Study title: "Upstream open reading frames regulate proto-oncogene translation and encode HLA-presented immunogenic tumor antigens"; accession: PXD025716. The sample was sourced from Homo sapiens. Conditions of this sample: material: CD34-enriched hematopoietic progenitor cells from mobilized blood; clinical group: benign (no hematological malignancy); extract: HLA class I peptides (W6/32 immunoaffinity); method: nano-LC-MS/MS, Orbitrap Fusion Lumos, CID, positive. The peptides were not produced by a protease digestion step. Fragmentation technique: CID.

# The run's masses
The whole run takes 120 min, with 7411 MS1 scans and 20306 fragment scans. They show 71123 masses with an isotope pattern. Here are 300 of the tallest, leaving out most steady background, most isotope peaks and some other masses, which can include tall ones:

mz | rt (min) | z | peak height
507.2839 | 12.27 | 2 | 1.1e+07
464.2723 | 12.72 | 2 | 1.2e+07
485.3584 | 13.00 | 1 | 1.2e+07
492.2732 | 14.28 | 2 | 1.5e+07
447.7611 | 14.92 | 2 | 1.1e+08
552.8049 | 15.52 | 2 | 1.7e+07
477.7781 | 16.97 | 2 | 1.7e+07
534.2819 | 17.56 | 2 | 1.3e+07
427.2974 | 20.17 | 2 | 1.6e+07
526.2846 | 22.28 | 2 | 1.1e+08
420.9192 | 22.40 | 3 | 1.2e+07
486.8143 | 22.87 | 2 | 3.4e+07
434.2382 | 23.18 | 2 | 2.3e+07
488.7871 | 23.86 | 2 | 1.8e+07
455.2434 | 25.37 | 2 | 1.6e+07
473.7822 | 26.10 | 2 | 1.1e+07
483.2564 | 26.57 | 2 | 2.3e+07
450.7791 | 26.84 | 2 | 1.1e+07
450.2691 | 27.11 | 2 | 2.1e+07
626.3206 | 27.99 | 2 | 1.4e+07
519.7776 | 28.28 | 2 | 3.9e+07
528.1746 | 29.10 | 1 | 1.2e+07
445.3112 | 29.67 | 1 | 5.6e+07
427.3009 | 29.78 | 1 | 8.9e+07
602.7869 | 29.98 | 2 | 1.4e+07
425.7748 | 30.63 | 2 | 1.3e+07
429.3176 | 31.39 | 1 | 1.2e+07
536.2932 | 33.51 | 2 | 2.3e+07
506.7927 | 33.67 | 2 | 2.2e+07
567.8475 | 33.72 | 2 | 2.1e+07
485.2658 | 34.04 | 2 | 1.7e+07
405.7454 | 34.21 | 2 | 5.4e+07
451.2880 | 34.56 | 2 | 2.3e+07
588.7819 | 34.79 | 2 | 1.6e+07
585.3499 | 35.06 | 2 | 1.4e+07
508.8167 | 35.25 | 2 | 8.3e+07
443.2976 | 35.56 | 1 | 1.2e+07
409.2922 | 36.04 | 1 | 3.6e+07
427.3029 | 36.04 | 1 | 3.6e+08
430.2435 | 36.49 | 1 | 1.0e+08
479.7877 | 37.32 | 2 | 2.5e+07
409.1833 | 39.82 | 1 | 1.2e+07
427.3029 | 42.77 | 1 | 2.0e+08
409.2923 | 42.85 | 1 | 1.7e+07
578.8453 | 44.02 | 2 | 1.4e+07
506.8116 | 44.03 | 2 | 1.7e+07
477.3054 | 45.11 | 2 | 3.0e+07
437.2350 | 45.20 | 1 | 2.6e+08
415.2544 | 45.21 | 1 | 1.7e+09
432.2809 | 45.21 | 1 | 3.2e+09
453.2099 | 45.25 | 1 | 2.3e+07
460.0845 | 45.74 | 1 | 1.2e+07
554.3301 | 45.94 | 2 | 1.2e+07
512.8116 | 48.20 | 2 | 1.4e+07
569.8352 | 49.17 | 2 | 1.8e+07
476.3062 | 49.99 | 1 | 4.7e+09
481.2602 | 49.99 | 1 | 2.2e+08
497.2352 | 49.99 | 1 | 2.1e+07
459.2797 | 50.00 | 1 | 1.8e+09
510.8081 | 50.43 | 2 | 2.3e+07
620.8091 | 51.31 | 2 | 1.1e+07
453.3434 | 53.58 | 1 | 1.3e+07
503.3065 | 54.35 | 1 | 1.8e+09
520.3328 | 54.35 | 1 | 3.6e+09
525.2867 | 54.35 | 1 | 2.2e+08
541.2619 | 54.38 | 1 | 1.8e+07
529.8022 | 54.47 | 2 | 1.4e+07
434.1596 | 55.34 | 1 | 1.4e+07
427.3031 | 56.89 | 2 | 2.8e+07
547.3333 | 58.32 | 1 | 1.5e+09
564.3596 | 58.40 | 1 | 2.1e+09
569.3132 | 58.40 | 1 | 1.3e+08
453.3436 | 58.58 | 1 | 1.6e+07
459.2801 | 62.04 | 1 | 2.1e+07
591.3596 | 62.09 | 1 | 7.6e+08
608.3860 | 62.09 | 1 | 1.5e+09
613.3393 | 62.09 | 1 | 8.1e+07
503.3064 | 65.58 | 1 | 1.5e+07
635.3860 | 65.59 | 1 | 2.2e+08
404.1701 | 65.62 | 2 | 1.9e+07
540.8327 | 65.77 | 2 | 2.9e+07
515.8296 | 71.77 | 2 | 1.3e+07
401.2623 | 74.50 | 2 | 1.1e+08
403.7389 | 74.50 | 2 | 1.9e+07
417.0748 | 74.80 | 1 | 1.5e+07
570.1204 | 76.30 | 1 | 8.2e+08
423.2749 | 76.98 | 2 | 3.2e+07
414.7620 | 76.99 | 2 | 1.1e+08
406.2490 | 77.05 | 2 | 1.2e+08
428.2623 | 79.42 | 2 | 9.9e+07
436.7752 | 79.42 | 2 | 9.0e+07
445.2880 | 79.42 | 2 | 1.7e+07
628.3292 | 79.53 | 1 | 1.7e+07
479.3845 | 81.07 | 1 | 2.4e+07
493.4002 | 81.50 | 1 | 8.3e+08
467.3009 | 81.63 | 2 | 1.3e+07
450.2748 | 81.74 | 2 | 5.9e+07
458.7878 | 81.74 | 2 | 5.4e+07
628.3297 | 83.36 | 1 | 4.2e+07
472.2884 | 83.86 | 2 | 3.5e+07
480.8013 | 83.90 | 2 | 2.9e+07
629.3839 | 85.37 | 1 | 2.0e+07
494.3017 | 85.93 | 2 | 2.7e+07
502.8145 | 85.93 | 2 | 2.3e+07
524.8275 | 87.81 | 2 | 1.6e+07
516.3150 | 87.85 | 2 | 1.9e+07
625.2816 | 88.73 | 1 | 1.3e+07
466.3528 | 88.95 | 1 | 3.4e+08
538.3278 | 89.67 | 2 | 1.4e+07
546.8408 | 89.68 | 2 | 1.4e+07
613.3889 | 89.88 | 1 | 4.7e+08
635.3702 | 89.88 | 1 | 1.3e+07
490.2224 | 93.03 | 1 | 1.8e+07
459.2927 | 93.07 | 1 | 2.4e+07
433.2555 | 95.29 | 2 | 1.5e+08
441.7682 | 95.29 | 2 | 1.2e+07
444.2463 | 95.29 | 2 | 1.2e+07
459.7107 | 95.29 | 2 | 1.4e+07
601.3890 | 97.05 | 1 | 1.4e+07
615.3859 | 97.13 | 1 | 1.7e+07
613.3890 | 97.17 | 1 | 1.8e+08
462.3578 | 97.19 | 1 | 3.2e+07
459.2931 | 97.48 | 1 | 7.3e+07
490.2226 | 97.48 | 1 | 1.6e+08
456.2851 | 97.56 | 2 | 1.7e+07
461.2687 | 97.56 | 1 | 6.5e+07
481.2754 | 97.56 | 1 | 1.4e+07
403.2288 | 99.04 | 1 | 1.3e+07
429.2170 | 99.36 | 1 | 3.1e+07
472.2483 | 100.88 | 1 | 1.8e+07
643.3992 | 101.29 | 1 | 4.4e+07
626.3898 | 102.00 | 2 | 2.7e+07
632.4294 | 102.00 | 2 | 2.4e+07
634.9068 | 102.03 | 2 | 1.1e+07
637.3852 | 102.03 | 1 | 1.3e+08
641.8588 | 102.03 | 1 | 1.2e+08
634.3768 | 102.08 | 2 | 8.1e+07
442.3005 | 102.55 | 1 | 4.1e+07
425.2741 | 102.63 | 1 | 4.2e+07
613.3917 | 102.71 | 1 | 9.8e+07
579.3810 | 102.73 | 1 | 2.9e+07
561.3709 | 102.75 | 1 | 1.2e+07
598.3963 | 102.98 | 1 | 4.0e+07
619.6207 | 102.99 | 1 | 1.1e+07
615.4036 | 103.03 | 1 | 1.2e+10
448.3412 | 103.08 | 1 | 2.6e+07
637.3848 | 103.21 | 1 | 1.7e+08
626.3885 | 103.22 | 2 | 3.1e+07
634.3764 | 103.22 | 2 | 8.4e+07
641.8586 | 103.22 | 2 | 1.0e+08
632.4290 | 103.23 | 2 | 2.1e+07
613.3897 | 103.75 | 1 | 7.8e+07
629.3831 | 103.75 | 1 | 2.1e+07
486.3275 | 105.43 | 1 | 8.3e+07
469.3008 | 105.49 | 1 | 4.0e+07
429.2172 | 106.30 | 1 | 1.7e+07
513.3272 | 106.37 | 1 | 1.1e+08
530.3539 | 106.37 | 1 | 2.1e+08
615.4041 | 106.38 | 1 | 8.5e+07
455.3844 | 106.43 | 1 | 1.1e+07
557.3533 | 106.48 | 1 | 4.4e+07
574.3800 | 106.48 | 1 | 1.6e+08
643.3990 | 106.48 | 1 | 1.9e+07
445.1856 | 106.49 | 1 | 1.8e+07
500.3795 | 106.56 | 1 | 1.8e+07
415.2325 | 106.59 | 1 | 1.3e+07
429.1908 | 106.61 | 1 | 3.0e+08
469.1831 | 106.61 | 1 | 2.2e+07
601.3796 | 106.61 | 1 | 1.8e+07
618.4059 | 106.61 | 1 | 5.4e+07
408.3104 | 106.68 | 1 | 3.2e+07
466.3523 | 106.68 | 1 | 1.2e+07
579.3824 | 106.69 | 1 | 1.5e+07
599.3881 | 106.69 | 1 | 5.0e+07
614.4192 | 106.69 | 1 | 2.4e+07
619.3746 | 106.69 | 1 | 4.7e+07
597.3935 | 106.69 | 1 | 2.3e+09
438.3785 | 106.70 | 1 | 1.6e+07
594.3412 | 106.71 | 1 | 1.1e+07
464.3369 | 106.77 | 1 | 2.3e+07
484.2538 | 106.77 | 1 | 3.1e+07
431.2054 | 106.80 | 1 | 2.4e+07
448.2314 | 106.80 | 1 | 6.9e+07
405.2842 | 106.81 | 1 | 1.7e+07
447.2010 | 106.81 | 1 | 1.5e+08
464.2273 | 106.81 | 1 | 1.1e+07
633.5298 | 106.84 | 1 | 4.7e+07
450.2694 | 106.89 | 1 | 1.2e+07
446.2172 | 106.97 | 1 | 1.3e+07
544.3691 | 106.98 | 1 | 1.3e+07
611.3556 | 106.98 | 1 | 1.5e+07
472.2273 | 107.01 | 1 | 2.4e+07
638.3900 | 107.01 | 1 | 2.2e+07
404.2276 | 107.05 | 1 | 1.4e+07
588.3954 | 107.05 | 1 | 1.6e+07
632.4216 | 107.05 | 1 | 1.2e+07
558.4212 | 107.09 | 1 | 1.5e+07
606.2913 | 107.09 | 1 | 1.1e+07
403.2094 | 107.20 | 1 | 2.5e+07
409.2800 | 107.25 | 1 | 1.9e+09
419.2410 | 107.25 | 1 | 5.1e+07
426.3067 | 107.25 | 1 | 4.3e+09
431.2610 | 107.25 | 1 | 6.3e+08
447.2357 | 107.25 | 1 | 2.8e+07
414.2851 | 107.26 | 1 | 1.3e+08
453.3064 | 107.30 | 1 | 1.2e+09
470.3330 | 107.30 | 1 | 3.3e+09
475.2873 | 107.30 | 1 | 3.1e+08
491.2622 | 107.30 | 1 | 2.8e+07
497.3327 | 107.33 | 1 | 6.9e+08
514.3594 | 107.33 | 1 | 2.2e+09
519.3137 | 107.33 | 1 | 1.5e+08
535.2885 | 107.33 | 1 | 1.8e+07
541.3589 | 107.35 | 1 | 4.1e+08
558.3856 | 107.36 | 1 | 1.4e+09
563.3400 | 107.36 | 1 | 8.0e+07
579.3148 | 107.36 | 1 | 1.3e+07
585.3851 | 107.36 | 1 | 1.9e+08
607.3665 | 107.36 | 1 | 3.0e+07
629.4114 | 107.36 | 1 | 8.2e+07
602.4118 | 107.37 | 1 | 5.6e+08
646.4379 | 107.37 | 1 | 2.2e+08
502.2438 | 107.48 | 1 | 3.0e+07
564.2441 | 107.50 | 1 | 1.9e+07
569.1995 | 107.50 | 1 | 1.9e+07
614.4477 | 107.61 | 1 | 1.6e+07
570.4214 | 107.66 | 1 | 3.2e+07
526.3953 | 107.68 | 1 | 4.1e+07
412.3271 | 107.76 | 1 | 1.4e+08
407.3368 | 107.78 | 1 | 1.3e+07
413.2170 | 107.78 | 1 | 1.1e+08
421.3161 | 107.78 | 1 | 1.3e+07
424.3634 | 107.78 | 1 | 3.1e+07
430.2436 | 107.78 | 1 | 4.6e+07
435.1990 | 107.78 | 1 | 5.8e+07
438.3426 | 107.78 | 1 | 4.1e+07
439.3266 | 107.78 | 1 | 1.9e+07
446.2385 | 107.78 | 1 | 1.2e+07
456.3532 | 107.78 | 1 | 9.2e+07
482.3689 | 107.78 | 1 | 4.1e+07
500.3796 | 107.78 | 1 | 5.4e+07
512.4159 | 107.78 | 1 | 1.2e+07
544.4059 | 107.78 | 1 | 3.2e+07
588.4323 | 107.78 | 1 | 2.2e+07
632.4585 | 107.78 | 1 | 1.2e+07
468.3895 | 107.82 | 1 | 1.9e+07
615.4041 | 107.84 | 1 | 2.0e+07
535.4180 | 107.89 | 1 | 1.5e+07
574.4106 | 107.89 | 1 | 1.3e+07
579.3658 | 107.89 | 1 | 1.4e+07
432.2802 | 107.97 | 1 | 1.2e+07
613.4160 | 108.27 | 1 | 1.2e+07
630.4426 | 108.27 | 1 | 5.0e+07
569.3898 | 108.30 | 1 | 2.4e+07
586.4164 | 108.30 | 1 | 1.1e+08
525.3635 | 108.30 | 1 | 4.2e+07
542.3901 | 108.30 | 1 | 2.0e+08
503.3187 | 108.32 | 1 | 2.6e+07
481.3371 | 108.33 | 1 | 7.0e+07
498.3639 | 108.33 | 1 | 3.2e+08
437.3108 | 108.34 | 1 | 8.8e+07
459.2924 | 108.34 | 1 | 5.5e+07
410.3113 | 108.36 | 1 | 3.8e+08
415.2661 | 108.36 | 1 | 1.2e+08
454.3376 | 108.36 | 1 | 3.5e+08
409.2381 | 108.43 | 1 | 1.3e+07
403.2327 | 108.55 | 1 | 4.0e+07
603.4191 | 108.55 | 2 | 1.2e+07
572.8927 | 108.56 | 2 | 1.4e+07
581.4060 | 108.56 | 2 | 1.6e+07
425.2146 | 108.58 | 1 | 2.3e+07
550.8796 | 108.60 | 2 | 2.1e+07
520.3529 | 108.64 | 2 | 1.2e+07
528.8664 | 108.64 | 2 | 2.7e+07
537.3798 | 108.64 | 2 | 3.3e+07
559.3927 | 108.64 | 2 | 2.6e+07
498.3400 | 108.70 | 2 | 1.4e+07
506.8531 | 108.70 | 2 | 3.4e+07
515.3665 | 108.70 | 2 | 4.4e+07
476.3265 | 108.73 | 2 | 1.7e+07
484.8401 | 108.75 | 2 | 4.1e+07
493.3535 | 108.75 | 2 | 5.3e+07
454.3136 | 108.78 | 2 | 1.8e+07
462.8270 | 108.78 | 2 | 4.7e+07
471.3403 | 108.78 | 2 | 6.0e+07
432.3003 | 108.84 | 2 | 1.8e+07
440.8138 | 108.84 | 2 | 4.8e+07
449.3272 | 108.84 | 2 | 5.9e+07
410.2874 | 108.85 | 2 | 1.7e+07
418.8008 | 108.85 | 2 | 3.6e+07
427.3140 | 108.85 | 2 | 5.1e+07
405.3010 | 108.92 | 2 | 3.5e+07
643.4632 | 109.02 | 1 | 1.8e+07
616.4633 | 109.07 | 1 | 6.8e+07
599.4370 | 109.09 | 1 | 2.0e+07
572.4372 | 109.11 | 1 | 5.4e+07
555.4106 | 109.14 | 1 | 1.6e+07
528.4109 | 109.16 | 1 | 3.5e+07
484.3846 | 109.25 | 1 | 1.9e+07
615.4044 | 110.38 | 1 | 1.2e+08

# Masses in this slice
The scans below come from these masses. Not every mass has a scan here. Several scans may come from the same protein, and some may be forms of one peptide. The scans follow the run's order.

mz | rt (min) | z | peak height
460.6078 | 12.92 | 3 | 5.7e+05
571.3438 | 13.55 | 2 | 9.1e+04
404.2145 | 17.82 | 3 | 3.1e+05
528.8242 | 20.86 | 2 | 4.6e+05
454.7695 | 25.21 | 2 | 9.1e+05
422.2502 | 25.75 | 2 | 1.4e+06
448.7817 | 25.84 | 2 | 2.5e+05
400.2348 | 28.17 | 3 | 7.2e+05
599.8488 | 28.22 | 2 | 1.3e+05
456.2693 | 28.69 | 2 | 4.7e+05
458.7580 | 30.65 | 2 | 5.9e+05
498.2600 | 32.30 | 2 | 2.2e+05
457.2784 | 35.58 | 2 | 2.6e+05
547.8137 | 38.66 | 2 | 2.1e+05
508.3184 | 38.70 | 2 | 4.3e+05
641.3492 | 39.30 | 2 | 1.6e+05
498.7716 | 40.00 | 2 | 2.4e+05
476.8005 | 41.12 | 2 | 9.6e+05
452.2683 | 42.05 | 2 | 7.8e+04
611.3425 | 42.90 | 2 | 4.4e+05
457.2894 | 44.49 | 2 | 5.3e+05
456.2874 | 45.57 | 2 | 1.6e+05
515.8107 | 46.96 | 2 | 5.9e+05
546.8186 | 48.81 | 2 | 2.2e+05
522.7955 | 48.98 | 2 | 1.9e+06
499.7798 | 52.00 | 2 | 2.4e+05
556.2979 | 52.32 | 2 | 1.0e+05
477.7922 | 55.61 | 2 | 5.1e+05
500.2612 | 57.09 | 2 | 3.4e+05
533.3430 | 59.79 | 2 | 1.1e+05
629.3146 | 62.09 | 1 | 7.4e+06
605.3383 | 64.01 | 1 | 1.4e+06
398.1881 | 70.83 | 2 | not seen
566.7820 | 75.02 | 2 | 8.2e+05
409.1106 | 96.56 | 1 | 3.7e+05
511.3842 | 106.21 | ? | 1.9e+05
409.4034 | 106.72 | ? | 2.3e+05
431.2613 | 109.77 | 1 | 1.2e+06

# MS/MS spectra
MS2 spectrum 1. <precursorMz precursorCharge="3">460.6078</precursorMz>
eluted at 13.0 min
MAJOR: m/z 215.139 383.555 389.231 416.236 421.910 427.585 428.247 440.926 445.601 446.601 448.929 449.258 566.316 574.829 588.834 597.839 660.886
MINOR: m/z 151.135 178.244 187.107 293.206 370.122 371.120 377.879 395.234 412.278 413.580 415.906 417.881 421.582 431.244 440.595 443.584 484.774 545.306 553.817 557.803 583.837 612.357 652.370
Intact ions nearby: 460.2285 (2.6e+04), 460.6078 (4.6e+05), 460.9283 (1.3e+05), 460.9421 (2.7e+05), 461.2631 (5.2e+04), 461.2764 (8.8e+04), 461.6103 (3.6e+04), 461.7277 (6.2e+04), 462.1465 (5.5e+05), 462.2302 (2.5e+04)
Best match: RVRRNRNVNPV
Est. probability: 90%
Interpreted peaks: y2 215.139, y4 428.247, y8(2+) 484.774, y10(2+) 612.357, b3 412.278, b9-17(2+) 574.829

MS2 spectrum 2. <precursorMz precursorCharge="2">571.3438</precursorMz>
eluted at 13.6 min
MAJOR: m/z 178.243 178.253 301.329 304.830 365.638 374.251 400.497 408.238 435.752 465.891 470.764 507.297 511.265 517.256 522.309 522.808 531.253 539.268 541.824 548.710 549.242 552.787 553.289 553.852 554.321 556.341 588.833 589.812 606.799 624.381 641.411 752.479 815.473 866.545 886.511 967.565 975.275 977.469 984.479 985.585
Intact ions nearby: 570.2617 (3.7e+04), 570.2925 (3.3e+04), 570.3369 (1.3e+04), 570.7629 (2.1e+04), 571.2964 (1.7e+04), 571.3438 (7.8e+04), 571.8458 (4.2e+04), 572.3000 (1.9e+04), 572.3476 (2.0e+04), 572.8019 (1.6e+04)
Best match: RVAPSLKSQR
Est. probability: 99%
Interpreted peaks: y7 815.473, y7(2+) 408.238, y8 886.511, y9 985.585, b6 624.381, b7 752.479, b9 967.565

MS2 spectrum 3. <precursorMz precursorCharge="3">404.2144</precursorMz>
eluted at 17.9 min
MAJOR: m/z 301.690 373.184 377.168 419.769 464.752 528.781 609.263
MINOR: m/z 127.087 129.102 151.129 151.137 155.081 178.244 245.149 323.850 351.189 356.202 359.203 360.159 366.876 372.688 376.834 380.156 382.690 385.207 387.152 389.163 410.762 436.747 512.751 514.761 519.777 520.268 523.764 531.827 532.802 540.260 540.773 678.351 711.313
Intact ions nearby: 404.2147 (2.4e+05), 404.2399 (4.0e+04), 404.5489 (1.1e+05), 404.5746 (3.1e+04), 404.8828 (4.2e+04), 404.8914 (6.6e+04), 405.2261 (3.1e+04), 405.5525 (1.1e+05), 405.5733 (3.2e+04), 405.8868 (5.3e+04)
Best match: GPQNPDSRARL
Est. probability: 99%
Interpreted peaks: y5(2+) 301.690, y6(2+) 359.203, y8(2+) 464.752, y9(2+) 528.781, y10(3+) 385.207, b2 155.081, b6 609.263, y9-18(2+) 519.777, y9-17(2+) 520.268, b4-17 380.156, a2 127.087

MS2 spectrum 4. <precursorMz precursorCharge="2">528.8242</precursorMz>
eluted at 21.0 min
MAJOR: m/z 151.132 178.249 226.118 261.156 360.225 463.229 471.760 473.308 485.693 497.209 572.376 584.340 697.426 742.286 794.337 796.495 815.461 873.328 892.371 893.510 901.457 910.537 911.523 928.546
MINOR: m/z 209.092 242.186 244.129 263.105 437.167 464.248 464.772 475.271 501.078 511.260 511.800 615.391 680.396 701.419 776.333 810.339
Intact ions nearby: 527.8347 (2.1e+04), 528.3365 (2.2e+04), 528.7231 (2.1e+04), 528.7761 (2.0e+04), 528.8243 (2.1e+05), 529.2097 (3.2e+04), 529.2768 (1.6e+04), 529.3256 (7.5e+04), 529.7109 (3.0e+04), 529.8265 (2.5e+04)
Best match: KLNEVIVNK
Est. probability: 99%
Interpreted peaks: y2 261.156, y3 360.225, y4 473.308, y5 572.376, y6 701.419, y7 815.461, y8 928.546, y8(2+) 464.772, b2 242.186, b5 584.340, b6 697.426, b7 796.495, b8 910.537, y2-17 244.129, y8-17 911.523, b6-17 680.396, b8-17 893.510

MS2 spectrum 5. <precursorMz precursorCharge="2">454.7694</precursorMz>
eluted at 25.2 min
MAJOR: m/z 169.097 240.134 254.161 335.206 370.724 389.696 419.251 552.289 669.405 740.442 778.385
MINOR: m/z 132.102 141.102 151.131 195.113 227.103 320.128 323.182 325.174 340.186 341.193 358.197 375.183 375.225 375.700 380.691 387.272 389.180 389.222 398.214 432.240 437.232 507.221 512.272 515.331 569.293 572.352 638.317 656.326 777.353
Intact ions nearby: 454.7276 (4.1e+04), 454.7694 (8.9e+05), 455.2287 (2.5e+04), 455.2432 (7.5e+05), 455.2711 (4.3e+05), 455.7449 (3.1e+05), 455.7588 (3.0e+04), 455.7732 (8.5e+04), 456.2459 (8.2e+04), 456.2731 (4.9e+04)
Best match: APAPGQRVL
Est. probability: 98%
Interpreted peaks: y1 132.102, y3 387.272, y4 515.331, y5 572.352, y6 669.405, y6(2+) 335.206, y7 740.442, y7(2+) 370.724, y8(2+) 419.251, b2 169.097, b3 240.134, b8(2+) 389.222, a2 141.102
Apparently also in the isolation window: RPSGPGPEL, charge 2, m/z 455.24; its peaks: b2 254.161, b3 341.193, y3 358.197, b4 398.214, y5 512.272, b6 552.289, y6 569.293, y7 656.326, b8 778.385

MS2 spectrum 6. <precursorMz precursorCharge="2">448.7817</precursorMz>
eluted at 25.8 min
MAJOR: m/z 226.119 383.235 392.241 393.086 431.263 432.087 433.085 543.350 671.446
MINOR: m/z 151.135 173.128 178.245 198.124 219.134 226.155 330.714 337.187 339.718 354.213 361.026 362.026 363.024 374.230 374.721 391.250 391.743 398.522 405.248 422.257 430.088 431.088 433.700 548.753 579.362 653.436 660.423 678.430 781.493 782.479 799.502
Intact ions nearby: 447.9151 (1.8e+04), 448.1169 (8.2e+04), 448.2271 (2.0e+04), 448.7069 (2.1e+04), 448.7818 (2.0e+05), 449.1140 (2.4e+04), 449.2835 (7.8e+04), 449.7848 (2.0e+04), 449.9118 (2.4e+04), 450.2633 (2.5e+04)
Best match: PQKPKVSL
Est. probability: 99%
Interpreted peaks: y2 219.134, y5 543.350, y6 671.446, y7 799.502, b2 226.119, b3 354.213, b5 579.362, b6 678.430, b6(2+) 339.718, b7(2+) 383.235, y6-18 653.436, y7-18 781.493, y7-17 782.479, y7-18(2+) 391.250, y7-17(2+) 391.743, b3-17 337.187, b6-18 660.423, b6-18(2+) 330.714, b7-18(2+) 374.230, b7-17(2+) 374.721, a2 198.124, internal KP 226.155

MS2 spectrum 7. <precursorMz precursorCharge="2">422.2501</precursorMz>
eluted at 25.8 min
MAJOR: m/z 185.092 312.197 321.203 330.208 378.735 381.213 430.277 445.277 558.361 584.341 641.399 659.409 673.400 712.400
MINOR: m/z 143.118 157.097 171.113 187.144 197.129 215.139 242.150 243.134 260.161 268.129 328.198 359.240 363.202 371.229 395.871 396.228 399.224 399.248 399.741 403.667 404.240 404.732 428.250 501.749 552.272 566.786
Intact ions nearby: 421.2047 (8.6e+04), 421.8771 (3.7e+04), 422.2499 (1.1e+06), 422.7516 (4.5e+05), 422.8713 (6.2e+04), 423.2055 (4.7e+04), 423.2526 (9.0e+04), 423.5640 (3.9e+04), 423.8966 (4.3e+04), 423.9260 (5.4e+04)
Best match: SPTIGKQL
Est. probability: 99%
Interpreted peaks: y2 260.161, y4 445.277, y5 558.361, y6 659.409, y6(2+) 330.208, y7(2+) 378.735, b2 185.092, b4 399.224, b6 584.341, b7 712.400, y2-18 242.150, y2-17 243.134, y3-17 371.229, y4-17 428.250, y6-18 641.399, y6-18(2+) 321.203, b3-18 268.129, b4-18 381.213, a2 157.097, internal IG-28 143.118, internal IG 171.113, internal TI-28 187.144, internal TI-18 197.129, internal TI 215.139

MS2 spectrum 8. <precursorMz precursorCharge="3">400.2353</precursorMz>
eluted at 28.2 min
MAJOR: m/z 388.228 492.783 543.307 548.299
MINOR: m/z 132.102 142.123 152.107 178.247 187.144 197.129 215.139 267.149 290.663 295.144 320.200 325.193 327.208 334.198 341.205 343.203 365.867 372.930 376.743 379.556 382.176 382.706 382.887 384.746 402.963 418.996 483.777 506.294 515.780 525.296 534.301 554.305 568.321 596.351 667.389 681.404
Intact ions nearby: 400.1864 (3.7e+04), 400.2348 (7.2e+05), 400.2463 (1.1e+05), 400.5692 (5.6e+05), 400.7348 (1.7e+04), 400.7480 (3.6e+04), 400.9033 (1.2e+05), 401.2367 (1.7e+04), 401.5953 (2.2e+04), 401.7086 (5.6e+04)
Best match: LTSEARGRIPV
Est. probability: 90%
Interpreted peaks: y7(2+) 384.746, y10(2+) 543.307, b2 215.139, b9(2+) 492.783, y10-18(2+) 534.301, b2-18 197.129, b9-18(2+) 483.777, a2 187.144

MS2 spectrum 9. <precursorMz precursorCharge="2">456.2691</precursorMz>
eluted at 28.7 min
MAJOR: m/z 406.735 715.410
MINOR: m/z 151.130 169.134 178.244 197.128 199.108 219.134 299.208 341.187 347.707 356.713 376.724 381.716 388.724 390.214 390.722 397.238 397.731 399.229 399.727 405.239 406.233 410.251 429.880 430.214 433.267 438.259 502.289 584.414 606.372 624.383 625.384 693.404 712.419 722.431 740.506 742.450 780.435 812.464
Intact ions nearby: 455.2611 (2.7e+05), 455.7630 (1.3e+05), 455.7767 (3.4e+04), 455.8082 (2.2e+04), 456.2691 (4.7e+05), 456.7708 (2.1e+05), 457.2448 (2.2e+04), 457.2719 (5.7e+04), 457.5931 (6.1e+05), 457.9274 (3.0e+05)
Best match: VPGRPVSSL
Est. probability: 99%
Interpreted peaks: y2 219.134, y4 405.239, y5 502.289, y7 715.410, y8 812.464, y8(2+) 406.735, b2 197.128, b4 410.251, b6 606.372, b7 693.404, b8 780.435, b8(2+) 390.722, y8-18(2+) 397.731, b8-18(2+) 381.716, a2 169.134

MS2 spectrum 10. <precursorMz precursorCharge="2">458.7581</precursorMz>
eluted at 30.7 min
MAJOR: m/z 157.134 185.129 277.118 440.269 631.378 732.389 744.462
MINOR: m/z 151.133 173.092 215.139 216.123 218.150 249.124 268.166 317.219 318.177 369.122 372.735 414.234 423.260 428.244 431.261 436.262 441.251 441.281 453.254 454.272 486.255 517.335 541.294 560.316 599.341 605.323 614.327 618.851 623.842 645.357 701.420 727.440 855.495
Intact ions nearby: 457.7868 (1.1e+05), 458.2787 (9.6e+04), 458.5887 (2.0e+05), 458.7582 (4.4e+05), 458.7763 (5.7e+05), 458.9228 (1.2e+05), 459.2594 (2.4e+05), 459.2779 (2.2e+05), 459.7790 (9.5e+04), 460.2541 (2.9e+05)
Best match: AISDVIGNK
Est. probability: 99%
Interpreted peaks: y3 318.177, y4 431.261, y6 645.357, y7 732.389, b2 185.129, b5 486.255, b6 599.341, y4-17 414.234, a2 157.134
Apparently also in the isolation window: ATLNSIVAK, charge 2, m/z 458.78; its peaks: b2 173.092, y2 218.150, y3 317.219, y5 517.335, y6 631.378, y7 744.462

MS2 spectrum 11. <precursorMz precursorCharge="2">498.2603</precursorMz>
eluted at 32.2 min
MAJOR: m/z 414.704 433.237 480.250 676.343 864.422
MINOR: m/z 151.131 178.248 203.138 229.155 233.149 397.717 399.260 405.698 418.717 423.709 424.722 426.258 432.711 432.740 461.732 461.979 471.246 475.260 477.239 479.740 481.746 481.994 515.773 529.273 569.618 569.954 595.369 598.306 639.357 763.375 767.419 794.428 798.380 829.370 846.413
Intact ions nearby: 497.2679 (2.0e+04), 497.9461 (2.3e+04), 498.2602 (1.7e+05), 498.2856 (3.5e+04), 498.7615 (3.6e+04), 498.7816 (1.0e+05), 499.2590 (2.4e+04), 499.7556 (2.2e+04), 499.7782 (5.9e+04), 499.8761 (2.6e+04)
Best match: SPRSTFSTL
Est. probability: 99%
Interpreted peaks: y2 233.149, b5 529.273, b6 676.343, b7 763.375, b8 864.422, b8(2+) 432.711, b8-18 846.413, b8-18(2+) 423.709

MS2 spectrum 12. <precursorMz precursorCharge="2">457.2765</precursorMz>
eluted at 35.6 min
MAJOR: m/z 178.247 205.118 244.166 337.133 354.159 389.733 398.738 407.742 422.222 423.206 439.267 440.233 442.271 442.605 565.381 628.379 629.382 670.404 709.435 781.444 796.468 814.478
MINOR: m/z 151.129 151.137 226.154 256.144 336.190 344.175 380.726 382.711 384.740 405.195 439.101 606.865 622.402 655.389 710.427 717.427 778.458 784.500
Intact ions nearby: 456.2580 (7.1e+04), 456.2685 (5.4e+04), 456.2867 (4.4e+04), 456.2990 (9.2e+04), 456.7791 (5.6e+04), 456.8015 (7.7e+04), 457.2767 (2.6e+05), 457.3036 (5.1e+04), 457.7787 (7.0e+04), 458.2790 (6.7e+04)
Best match: VPRVLGSSV
Est. probability: 99%
Interpreted peaks: y2 205.118, y7 717.427, y8 814.478, y8(2+) 407.742, b5 565.381, b6 622.402, b7 709.435, b8 796.468, b8(2+) 398.738, b8-18 778.458, b8-18(2+) 389.733

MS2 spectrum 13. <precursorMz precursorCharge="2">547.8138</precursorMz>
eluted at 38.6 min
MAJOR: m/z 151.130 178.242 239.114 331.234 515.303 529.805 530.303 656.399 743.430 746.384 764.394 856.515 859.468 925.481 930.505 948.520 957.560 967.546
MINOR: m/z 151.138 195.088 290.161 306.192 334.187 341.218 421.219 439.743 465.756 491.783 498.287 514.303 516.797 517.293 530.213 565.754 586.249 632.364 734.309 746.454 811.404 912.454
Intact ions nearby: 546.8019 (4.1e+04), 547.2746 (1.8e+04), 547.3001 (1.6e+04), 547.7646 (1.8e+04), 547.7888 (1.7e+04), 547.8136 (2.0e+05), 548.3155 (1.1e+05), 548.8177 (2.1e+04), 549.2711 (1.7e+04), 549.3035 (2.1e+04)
Best match: HTISPLDLAK
Est. probability: 99%
Interpreted peaks: y3 331.234, y6 656.399, y7 743.430, y8 856.515, y9 957.560, b2 239.114, b7 764.394, b9 948.520, b3-18 334.187, b4-18 421.219, b7-18 746.384, b8-18 859.468, b9-18 930.505, b9-18(2+) 465.756

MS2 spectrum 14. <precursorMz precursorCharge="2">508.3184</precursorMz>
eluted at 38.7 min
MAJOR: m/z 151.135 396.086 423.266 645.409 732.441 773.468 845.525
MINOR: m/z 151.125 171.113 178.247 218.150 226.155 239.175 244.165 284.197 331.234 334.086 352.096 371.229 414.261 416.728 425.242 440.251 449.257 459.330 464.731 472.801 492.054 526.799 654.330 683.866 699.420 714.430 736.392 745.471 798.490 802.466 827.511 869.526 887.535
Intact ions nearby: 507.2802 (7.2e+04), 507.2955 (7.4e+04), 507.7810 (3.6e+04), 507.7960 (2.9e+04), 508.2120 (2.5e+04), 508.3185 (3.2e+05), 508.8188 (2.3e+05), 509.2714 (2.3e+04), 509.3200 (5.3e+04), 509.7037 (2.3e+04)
Best match: AVLSWKLAK
Est. probability: 99%
Interpreted peaks: y2 218.150, y3 331.234, y4 459.330, y5 645.409, y6 732.441, y7 845.525, y7(2+) 423.266, y8(2+) 472.801, b2 171.113, b3 284.197, b4 371.229, b7 798.490, b8 869.526, y6-18 714.430, y7-18 827.511, y7-18(2+) 414.261

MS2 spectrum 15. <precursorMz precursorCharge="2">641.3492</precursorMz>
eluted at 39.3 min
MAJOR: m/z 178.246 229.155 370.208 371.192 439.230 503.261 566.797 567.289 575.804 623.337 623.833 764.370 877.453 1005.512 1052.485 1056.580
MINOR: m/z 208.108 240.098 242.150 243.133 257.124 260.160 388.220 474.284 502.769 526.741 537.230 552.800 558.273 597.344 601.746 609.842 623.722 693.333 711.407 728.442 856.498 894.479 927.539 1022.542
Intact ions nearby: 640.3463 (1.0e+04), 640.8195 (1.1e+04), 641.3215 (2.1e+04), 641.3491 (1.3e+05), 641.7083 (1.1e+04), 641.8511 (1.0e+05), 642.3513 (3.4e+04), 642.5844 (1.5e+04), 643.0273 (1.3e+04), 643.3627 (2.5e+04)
Best match: QPEAQRALQQL
Est. probability: 99%
Interpreted peaks: y2 260.160, y3 388.220, y6 728.442, y7 856.498, y8 927.539, y9 1056.580, b8 894.479, b9 1022.542, b10(2+) 575.804, y2-18 242.150, y2-17 243.133, y3-18 370.208, y3-17 371.192, y6-17 711.407, b2-18 208.108, b5-17 537.230, b6-17 693.333, b7-17 764.370, b8-17 877.453, b8-17(2+) 439.230, b9-17 1005.512, b9-18(2+) 502.769, b9-17(2+) 503.261, b10-18(2+) 566.797, b10-17(2+) 567.289, internal QQ 257.124

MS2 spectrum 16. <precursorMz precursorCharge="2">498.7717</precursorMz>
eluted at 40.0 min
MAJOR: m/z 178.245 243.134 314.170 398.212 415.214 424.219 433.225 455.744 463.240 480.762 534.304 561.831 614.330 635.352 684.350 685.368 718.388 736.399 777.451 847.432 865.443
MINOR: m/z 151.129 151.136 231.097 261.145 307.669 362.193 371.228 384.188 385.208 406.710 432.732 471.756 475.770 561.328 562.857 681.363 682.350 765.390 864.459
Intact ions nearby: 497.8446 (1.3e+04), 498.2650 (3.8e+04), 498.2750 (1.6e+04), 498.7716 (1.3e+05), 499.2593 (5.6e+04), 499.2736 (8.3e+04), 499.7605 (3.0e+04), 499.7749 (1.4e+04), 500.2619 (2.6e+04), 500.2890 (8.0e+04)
Best match: SPHVLTTEL
Est. probability: 99%
Interpreted peaks: y2 261.145, y3 362.193, y4 463.240, b5 534.304, b6 635.352, b7 736.399, b8 865.443, b8(2+) 433.225, y2-18 243.134, b7-18 718.388, b8-18 847.432, b8-18(2+) 424.219, internal TE 231.097

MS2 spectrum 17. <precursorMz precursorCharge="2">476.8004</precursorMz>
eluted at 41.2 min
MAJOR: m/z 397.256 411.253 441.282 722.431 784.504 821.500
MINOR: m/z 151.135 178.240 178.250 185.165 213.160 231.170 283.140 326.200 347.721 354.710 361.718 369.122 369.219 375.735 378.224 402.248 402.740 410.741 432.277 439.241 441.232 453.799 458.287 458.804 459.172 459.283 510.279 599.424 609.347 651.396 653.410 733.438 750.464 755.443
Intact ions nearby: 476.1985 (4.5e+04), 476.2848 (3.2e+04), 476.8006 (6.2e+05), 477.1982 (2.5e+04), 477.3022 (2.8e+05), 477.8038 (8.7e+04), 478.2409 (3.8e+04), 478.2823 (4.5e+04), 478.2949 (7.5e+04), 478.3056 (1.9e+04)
Best match: APGQRVLVL
Est. probability: 99%
Interpreted peaks: y2 231.170, y5 599.424, y7 784.504, y8(2+) 441.282, b5 510.279, b6 609.347, b7 722.431, b7(2+) 361.718, b8 821.500, b8(2+) 411.253, y2-18 213.160, b8-18(2+) 402.248, b8-17(2+) 402.740, internal PGQ 283.140, internal PGQR 439.241, internal PGQRVL 651.396

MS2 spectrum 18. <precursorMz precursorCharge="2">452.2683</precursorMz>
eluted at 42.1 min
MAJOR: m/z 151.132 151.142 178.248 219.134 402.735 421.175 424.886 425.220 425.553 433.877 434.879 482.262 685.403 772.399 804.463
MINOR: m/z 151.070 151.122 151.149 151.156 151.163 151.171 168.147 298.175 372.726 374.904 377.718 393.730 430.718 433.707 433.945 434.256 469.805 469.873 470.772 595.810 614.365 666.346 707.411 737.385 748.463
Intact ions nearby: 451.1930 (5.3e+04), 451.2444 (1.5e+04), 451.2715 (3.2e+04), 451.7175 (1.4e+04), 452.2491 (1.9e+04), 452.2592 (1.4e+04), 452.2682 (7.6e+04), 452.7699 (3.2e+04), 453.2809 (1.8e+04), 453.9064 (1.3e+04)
Best match: VPKAFAASL
Est. probability: 99%
Interpreted peaks: y2 219.134, y7 707.411, y8 804.463, y8(2+) 402.735, b6 614.365, b7 685.403, y8-18(2+) 393.730, b8-18(2+) 377.718

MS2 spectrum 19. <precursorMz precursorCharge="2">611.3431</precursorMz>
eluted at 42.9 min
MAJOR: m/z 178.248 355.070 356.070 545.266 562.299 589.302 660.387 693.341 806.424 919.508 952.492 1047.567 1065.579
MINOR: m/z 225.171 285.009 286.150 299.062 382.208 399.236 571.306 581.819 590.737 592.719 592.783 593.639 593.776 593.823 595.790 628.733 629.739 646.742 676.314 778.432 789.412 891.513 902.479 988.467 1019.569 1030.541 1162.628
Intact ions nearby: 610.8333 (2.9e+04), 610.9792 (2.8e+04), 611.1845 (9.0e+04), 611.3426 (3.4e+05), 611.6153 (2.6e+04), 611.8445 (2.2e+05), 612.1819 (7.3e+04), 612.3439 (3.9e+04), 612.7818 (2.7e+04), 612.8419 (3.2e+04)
Best match: RLYEMILQR
Est. probability: 99%
Interpreted peaks: y5 660.387, y7 952.492, y8 1065.579, b4 562.299, b5 693.341, b6 806.424, b7 919.508, b8 1047.567, y2-17 286.150, y3-17 399.236, b5-17 676.314, b7-17 902.479, b8-17 1030.541, a6 778.432, a7 891.513, a8 1019.569

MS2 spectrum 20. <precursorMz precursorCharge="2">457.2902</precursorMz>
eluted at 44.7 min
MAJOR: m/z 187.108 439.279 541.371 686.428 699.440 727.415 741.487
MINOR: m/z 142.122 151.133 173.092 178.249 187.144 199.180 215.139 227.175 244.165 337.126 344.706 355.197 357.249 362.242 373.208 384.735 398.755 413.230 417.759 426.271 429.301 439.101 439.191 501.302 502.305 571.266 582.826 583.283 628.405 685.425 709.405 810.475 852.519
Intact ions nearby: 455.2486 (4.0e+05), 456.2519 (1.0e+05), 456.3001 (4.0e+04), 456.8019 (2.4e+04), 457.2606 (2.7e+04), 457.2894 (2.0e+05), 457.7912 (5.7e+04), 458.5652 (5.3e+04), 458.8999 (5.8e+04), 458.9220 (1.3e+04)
Best match: LTASALLPK
Est. probability: 99%
Interpreted peaks: y2 244.165, y3 357.249, y5 541.371, y6 628.405, y7 699.440, b2 215.139, b4 373.208, b4-18 355.197, a2 187.144

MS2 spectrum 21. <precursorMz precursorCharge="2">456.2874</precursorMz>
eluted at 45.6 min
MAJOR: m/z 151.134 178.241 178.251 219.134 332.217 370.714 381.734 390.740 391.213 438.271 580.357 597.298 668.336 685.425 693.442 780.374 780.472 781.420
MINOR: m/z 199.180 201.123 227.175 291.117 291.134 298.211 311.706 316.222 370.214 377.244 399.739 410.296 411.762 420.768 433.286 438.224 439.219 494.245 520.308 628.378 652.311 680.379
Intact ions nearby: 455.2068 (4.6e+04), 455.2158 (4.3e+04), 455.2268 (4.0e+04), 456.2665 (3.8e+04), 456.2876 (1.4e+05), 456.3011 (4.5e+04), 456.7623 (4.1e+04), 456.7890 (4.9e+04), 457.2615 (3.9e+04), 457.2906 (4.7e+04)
Best match: APARAILSL
Est. probability: 75%
Interpreted peaks: y2 219.134, y3 332.217, y8(2+) 420.768, b6 580.357, b7 693.442, b8 780.472, b8(2+) 390.740, y2-18 201.123, y8-18(2+) 411.762, b8-18(2+) 381.734, internal AIL 298.211

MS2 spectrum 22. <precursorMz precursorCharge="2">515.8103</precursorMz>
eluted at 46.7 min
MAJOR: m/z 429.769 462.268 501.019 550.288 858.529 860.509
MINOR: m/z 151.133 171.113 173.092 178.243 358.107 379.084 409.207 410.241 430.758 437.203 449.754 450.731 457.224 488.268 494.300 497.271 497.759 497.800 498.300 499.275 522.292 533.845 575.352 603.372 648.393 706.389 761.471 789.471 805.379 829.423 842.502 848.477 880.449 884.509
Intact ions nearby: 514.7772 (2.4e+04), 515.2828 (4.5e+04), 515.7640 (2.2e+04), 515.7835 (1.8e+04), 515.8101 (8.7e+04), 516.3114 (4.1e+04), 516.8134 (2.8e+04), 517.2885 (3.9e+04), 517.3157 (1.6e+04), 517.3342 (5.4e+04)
Best match: AVASVTEILK
Est. probability: 90%
Interpreted peaks: y5 603.372, y7 789.471, y8 860.509, y8(2+) 430.758, b2 171.113, b9 884.509, y8-18 842.502, b5-18 410.241

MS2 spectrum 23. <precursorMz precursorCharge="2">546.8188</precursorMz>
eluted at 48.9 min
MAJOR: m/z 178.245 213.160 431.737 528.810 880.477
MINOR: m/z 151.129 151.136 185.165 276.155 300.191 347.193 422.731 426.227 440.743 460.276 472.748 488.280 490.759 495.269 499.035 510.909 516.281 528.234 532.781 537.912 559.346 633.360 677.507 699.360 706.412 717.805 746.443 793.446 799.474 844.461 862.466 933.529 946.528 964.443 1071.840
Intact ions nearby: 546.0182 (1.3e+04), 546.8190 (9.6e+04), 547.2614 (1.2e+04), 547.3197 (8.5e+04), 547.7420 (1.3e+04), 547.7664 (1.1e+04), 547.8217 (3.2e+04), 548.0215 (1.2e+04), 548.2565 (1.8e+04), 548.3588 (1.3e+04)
Best match: VLSSFVLAEK
Est. probability: 99%
Interpreted peaks: y2 276.155, y3 347.193, y4 460.276, y5 559.346, y6 706.412, y7 793.446, y8 880.477, y8(2+) 440.743, b2 213.160, b3 300.191, b6 633.360, b7 746.443, b9 946.528, y8-18 862.466, y8-18(2+) 431.737, y9-18(2+) 488.280, b5-18 516.281, b8-18 799.474, a2 185.165

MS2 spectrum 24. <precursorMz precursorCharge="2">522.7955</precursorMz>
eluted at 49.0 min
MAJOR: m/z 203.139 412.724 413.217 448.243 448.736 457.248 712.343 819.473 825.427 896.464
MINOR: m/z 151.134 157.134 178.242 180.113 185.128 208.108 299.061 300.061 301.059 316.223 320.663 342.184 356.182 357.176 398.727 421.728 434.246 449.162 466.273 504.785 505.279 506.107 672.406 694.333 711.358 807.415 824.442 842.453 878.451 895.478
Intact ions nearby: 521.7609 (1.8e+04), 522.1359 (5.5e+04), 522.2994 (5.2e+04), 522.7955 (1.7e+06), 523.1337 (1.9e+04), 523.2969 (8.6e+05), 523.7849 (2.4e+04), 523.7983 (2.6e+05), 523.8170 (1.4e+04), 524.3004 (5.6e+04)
Best match: QPFREAIAL
Est. probability: 99%
Interpreted peaks: y2 203.139, y3 316.223, y6 672.406, y7 819.473, b7 842.453, b7(2+) 421.728, b8(2+) 457.248, y2-18 185.128, b2-18 208.108, b5-18(2+) 320.663, b6-18 711.358, b6-17 712.343, b6-18(2+) 356.182, b7-18 824.442, b7-17 825.427, b7-18(2+) 412.724, b7-17(2+) 413.217, b8-18 895.478, b8-17 896.464, b8-18(2+) 448.243, b8-17(2+) 448.736

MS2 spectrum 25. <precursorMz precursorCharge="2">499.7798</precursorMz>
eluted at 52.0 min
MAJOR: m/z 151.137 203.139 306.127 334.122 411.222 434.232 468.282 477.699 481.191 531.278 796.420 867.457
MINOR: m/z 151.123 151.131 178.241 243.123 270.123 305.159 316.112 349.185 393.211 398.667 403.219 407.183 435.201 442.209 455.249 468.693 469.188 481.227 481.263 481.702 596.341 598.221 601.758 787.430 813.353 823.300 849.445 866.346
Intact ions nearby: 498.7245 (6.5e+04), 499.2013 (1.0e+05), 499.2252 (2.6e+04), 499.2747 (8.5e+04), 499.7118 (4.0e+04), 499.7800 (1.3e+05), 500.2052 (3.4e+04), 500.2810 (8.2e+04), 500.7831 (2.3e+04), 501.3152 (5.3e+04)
Best match: TPIGVQAEAL
Est. probability: 90%
Interpreted peaks: y2 203.139, y4 403.219, y5 531.278, b5 468.282, b6 596.341, b8 796.420, b9 867.457, b9-18 849.445

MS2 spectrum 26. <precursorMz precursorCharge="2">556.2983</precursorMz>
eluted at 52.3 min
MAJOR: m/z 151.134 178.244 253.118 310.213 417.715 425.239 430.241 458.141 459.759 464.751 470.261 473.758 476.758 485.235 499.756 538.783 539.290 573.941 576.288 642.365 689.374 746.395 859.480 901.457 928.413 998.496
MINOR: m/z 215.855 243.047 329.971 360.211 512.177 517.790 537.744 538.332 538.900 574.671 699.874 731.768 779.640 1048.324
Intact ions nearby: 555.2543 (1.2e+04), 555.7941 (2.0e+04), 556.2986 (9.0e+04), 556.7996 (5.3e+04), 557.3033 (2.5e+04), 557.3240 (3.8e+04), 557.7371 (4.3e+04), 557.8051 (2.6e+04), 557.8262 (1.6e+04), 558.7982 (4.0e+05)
Best match: LPNNHIGISF
Est. probability: 99%
Interpreted peaks: y2 253.118, y8 901.457, y9 998.496, y9(2+) 499.756, b5 576.288, b6 689.374, b7 746.395, b8 859.480, b8(2+) 430.241, b9(2+) 473.758, b9-18(2+) 464.751

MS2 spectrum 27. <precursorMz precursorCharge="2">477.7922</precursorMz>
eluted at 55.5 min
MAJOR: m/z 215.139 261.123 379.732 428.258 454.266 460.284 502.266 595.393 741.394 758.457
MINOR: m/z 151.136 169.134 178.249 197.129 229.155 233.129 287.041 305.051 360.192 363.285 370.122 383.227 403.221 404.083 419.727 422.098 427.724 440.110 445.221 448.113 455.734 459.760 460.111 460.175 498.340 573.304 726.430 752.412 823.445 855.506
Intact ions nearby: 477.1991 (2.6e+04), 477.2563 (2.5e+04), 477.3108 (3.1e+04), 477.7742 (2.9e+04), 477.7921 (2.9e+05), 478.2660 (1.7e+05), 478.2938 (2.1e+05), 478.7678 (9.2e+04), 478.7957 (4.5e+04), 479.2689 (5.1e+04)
Best match: VPYPRIPL
Est. probability: 98%
Interpreted peaks: y2 229.155, y4 498.340, y5 595.393, y6 758.457, y6(2+) 379.732, y7 855.506, y7(2+) 428.258, b2 197.129, b3 360.192, b6 726.430, a2 169.134, internal PY-28 233.129, internal PY 261.123

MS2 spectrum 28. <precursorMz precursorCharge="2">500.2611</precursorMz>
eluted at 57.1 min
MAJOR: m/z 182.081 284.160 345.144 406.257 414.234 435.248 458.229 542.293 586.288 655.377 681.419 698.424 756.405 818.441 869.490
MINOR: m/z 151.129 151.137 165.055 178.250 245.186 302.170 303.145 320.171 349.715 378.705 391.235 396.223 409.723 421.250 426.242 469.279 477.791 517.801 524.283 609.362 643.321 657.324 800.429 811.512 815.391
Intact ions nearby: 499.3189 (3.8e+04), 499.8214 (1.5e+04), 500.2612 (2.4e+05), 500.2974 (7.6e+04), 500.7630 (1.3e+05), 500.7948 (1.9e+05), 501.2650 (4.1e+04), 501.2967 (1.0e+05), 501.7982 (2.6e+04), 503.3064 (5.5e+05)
Best match: ALSAAQLYY
Est. probability: 99%
Interpreted peaks: y1 182.081, y2 345.144, y3 458.229, y4 586.288, y5 657.324, y7 815.391, b5 414.234, b6 542.293, b7 655.377, b8 818.441, b5-18 396.223, b6-18 524.283, b8-18 800.429
Apparently also in the isolation window: YRPPELLL, charge 2, m/z 500.80; its peaks: y2 245.186, b2 320.171, b5 643.321, y6 681.419, b6 756.405, b7 869.490

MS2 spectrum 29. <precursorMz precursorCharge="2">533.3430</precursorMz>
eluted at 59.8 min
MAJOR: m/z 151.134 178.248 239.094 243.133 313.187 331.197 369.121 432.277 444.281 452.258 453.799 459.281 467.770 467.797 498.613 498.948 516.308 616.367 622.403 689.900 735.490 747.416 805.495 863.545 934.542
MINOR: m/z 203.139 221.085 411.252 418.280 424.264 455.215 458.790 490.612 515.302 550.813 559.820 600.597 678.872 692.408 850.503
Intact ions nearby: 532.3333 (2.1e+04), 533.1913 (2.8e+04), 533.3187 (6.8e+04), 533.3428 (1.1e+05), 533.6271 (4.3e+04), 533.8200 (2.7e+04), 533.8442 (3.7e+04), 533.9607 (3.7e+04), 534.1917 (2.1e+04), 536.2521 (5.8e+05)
Best match: APARLLLQAL
Est. probability: 90%
Interpreted peaks: y2 203.139, y3 331.197, y4 444.281, b6 622.403, b7 735.490, b8 863.545, b8(2+) 432.277, b9(2+) 467.797, y3-18 313.187, b9-18(2+) 458.790, b9-17(2+) 459.281

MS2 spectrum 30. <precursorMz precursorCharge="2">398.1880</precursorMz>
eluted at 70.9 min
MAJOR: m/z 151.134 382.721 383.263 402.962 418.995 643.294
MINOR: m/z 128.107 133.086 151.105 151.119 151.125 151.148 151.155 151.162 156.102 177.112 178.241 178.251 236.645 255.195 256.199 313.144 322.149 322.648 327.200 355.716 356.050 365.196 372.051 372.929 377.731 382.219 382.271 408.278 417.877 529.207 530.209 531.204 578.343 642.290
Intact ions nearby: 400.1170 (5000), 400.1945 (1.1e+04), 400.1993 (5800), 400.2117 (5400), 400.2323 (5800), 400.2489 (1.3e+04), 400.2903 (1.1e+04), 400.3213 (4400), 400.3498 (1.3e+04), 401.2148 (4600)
Best match: none found

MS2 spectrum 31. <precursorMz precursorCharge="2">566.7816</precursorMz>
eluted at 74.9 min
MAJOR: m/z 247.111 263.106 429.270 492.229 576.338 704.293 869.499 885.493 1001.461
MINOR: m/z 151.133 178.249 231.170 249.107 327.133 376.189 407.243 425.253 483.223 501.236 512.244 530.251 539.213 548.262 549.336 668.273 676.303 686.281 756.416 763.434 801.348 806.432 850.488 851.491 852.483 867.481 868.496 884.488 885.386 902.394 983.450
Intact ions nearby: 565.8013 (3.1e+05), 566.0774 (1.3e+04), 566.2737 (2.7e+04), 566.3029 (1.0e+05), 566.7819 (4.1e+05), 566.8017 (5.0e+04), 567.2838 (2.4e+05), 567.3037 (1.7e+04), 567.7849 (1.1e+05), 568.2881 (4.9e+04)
Best match: YYTEFPTVL
Est. probability: 99%
Interpreted peaks: y2 231.170, y4 429.270, y5 576.338, y7 806.432, b2 327.133, b5 704.293, b6 801.348, b7 902.394, b8 1001.461, b4-18 539.213, b5-18 686.281, b8-18 983.450

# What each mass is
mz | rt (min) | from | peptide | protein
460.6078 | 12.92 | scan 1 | RVRRNRNVNPV | CTSG
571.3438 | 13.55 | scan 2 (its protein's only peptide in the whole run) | RVAPSLKSQR | LMAN1 (rests on one peptide)
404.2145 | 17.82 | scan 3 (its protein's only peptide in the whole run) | GPQNPDSRARL | CHPF2 (rests on one peptide)
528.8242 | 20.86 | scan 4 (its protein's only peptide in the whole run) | KLNEVIVNK | SLC12A6 (rests on one peptide)
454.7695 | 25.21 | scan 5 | APAPGQRVL | UBA7
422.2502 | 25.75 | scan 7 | SPTIGKQL | MTREX
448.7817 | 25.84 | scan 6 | PQKPKVSL | FCER1A
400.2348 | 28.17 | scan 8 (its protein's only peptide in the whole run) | LTSEARGRIPV | MNDA (rests on one peptide)
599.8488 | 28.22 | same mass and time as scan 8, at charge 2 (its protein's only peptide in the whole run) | LTSEARGRIPV | MNDA (rests on one peptide)
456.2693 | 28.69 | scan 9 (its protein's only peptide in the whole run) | VPGRPVSSL | SPTY2D1 (rests on one peptide)
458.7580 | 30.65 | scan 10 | AISDVIGNK | RCOR1
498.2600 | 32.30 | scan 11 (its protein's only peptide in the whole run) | SPRSTFSTL | HCK (rests on one peptide)
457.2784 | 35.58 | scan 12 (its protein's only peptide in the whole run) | VPRVLGSSV | C1QBP (rests on one peptide)
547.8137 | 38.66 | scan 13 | HTISPLDLAK | PCBP1
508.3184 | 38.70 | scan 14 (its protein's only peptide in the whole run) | AVLSWKLAK | SMIM15 (rests on one peptide)
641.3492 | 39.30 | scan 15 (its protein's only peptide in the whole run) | QPEAQRALQQL | TWF2 (rests on one peptide)
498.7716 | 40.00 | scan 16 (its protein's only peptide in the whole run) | SPHVLTTEL | COQ8A (rests on one peptide)
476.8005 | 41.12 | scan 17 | APGQRVLVL | UBA7
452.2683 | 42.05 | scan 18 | VPKAFAASL | DNAJC13
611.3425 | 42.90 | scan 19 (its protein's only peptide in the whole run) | RLYEMILQR | FAM124B (rests on one peptide)
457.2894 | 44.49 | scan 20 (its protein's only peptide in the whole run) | LTASALLPK | ASNSD1 (rests on one peptide)
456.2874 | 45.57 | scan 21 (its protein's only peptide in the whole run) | APARAILSL (uncertain) | SLC23A2, if the peptide is right (rests on one peptide)
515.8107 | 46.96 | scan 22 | AVASVTEILK | DNAJC13
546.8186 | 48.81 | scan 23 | VLSSFVLAEK | FASN
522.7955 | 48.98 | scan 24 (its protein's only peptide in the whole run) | QPFREAIAL | HAPSTR1 (rests on one peptide)
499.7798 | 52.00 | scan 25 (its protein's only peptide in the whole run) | TPIGVQAEAL | GEMIN7 (rests on one peptide)
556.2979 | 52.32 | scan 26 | LPNNHIGISF | FLNB
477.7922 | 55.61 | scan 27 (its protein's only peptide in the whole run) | VPYPRIPL | CSK (rests on one peptide)
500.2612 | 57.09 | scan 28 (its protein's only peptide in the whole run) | ALSAAQLYY | ADGRG7 (rests on one peptide)
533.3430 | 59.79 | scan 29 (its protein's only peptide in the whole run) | APARLLLQAL | FANCE (rests on one peptide)
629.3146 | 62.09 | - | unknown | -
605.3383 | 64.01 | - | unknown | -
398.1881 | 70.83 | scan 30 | unknown | -
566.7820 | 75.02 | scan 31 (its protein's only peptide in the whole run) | YYTEFPTVL | HAT1 (rests on one peptide)
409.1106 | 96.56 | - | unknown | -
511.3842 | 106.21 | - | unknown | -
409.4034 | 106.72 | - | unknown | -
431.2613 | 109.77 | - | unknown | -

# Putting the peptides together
- Scans 5 and 17: 2 peptides of Ubiquitin-like modifier-activating enzyme 7 (UBA7, P41226). These scans cover residues 982-992 of its 1012 residues.
- Scans 18 and 22: 2 peptides of DnaJ homolog subfamily C member 13 (DNAJC13, O75165). These scans cover residues 1622-1631 and 1706-1714 of its 2243 residues.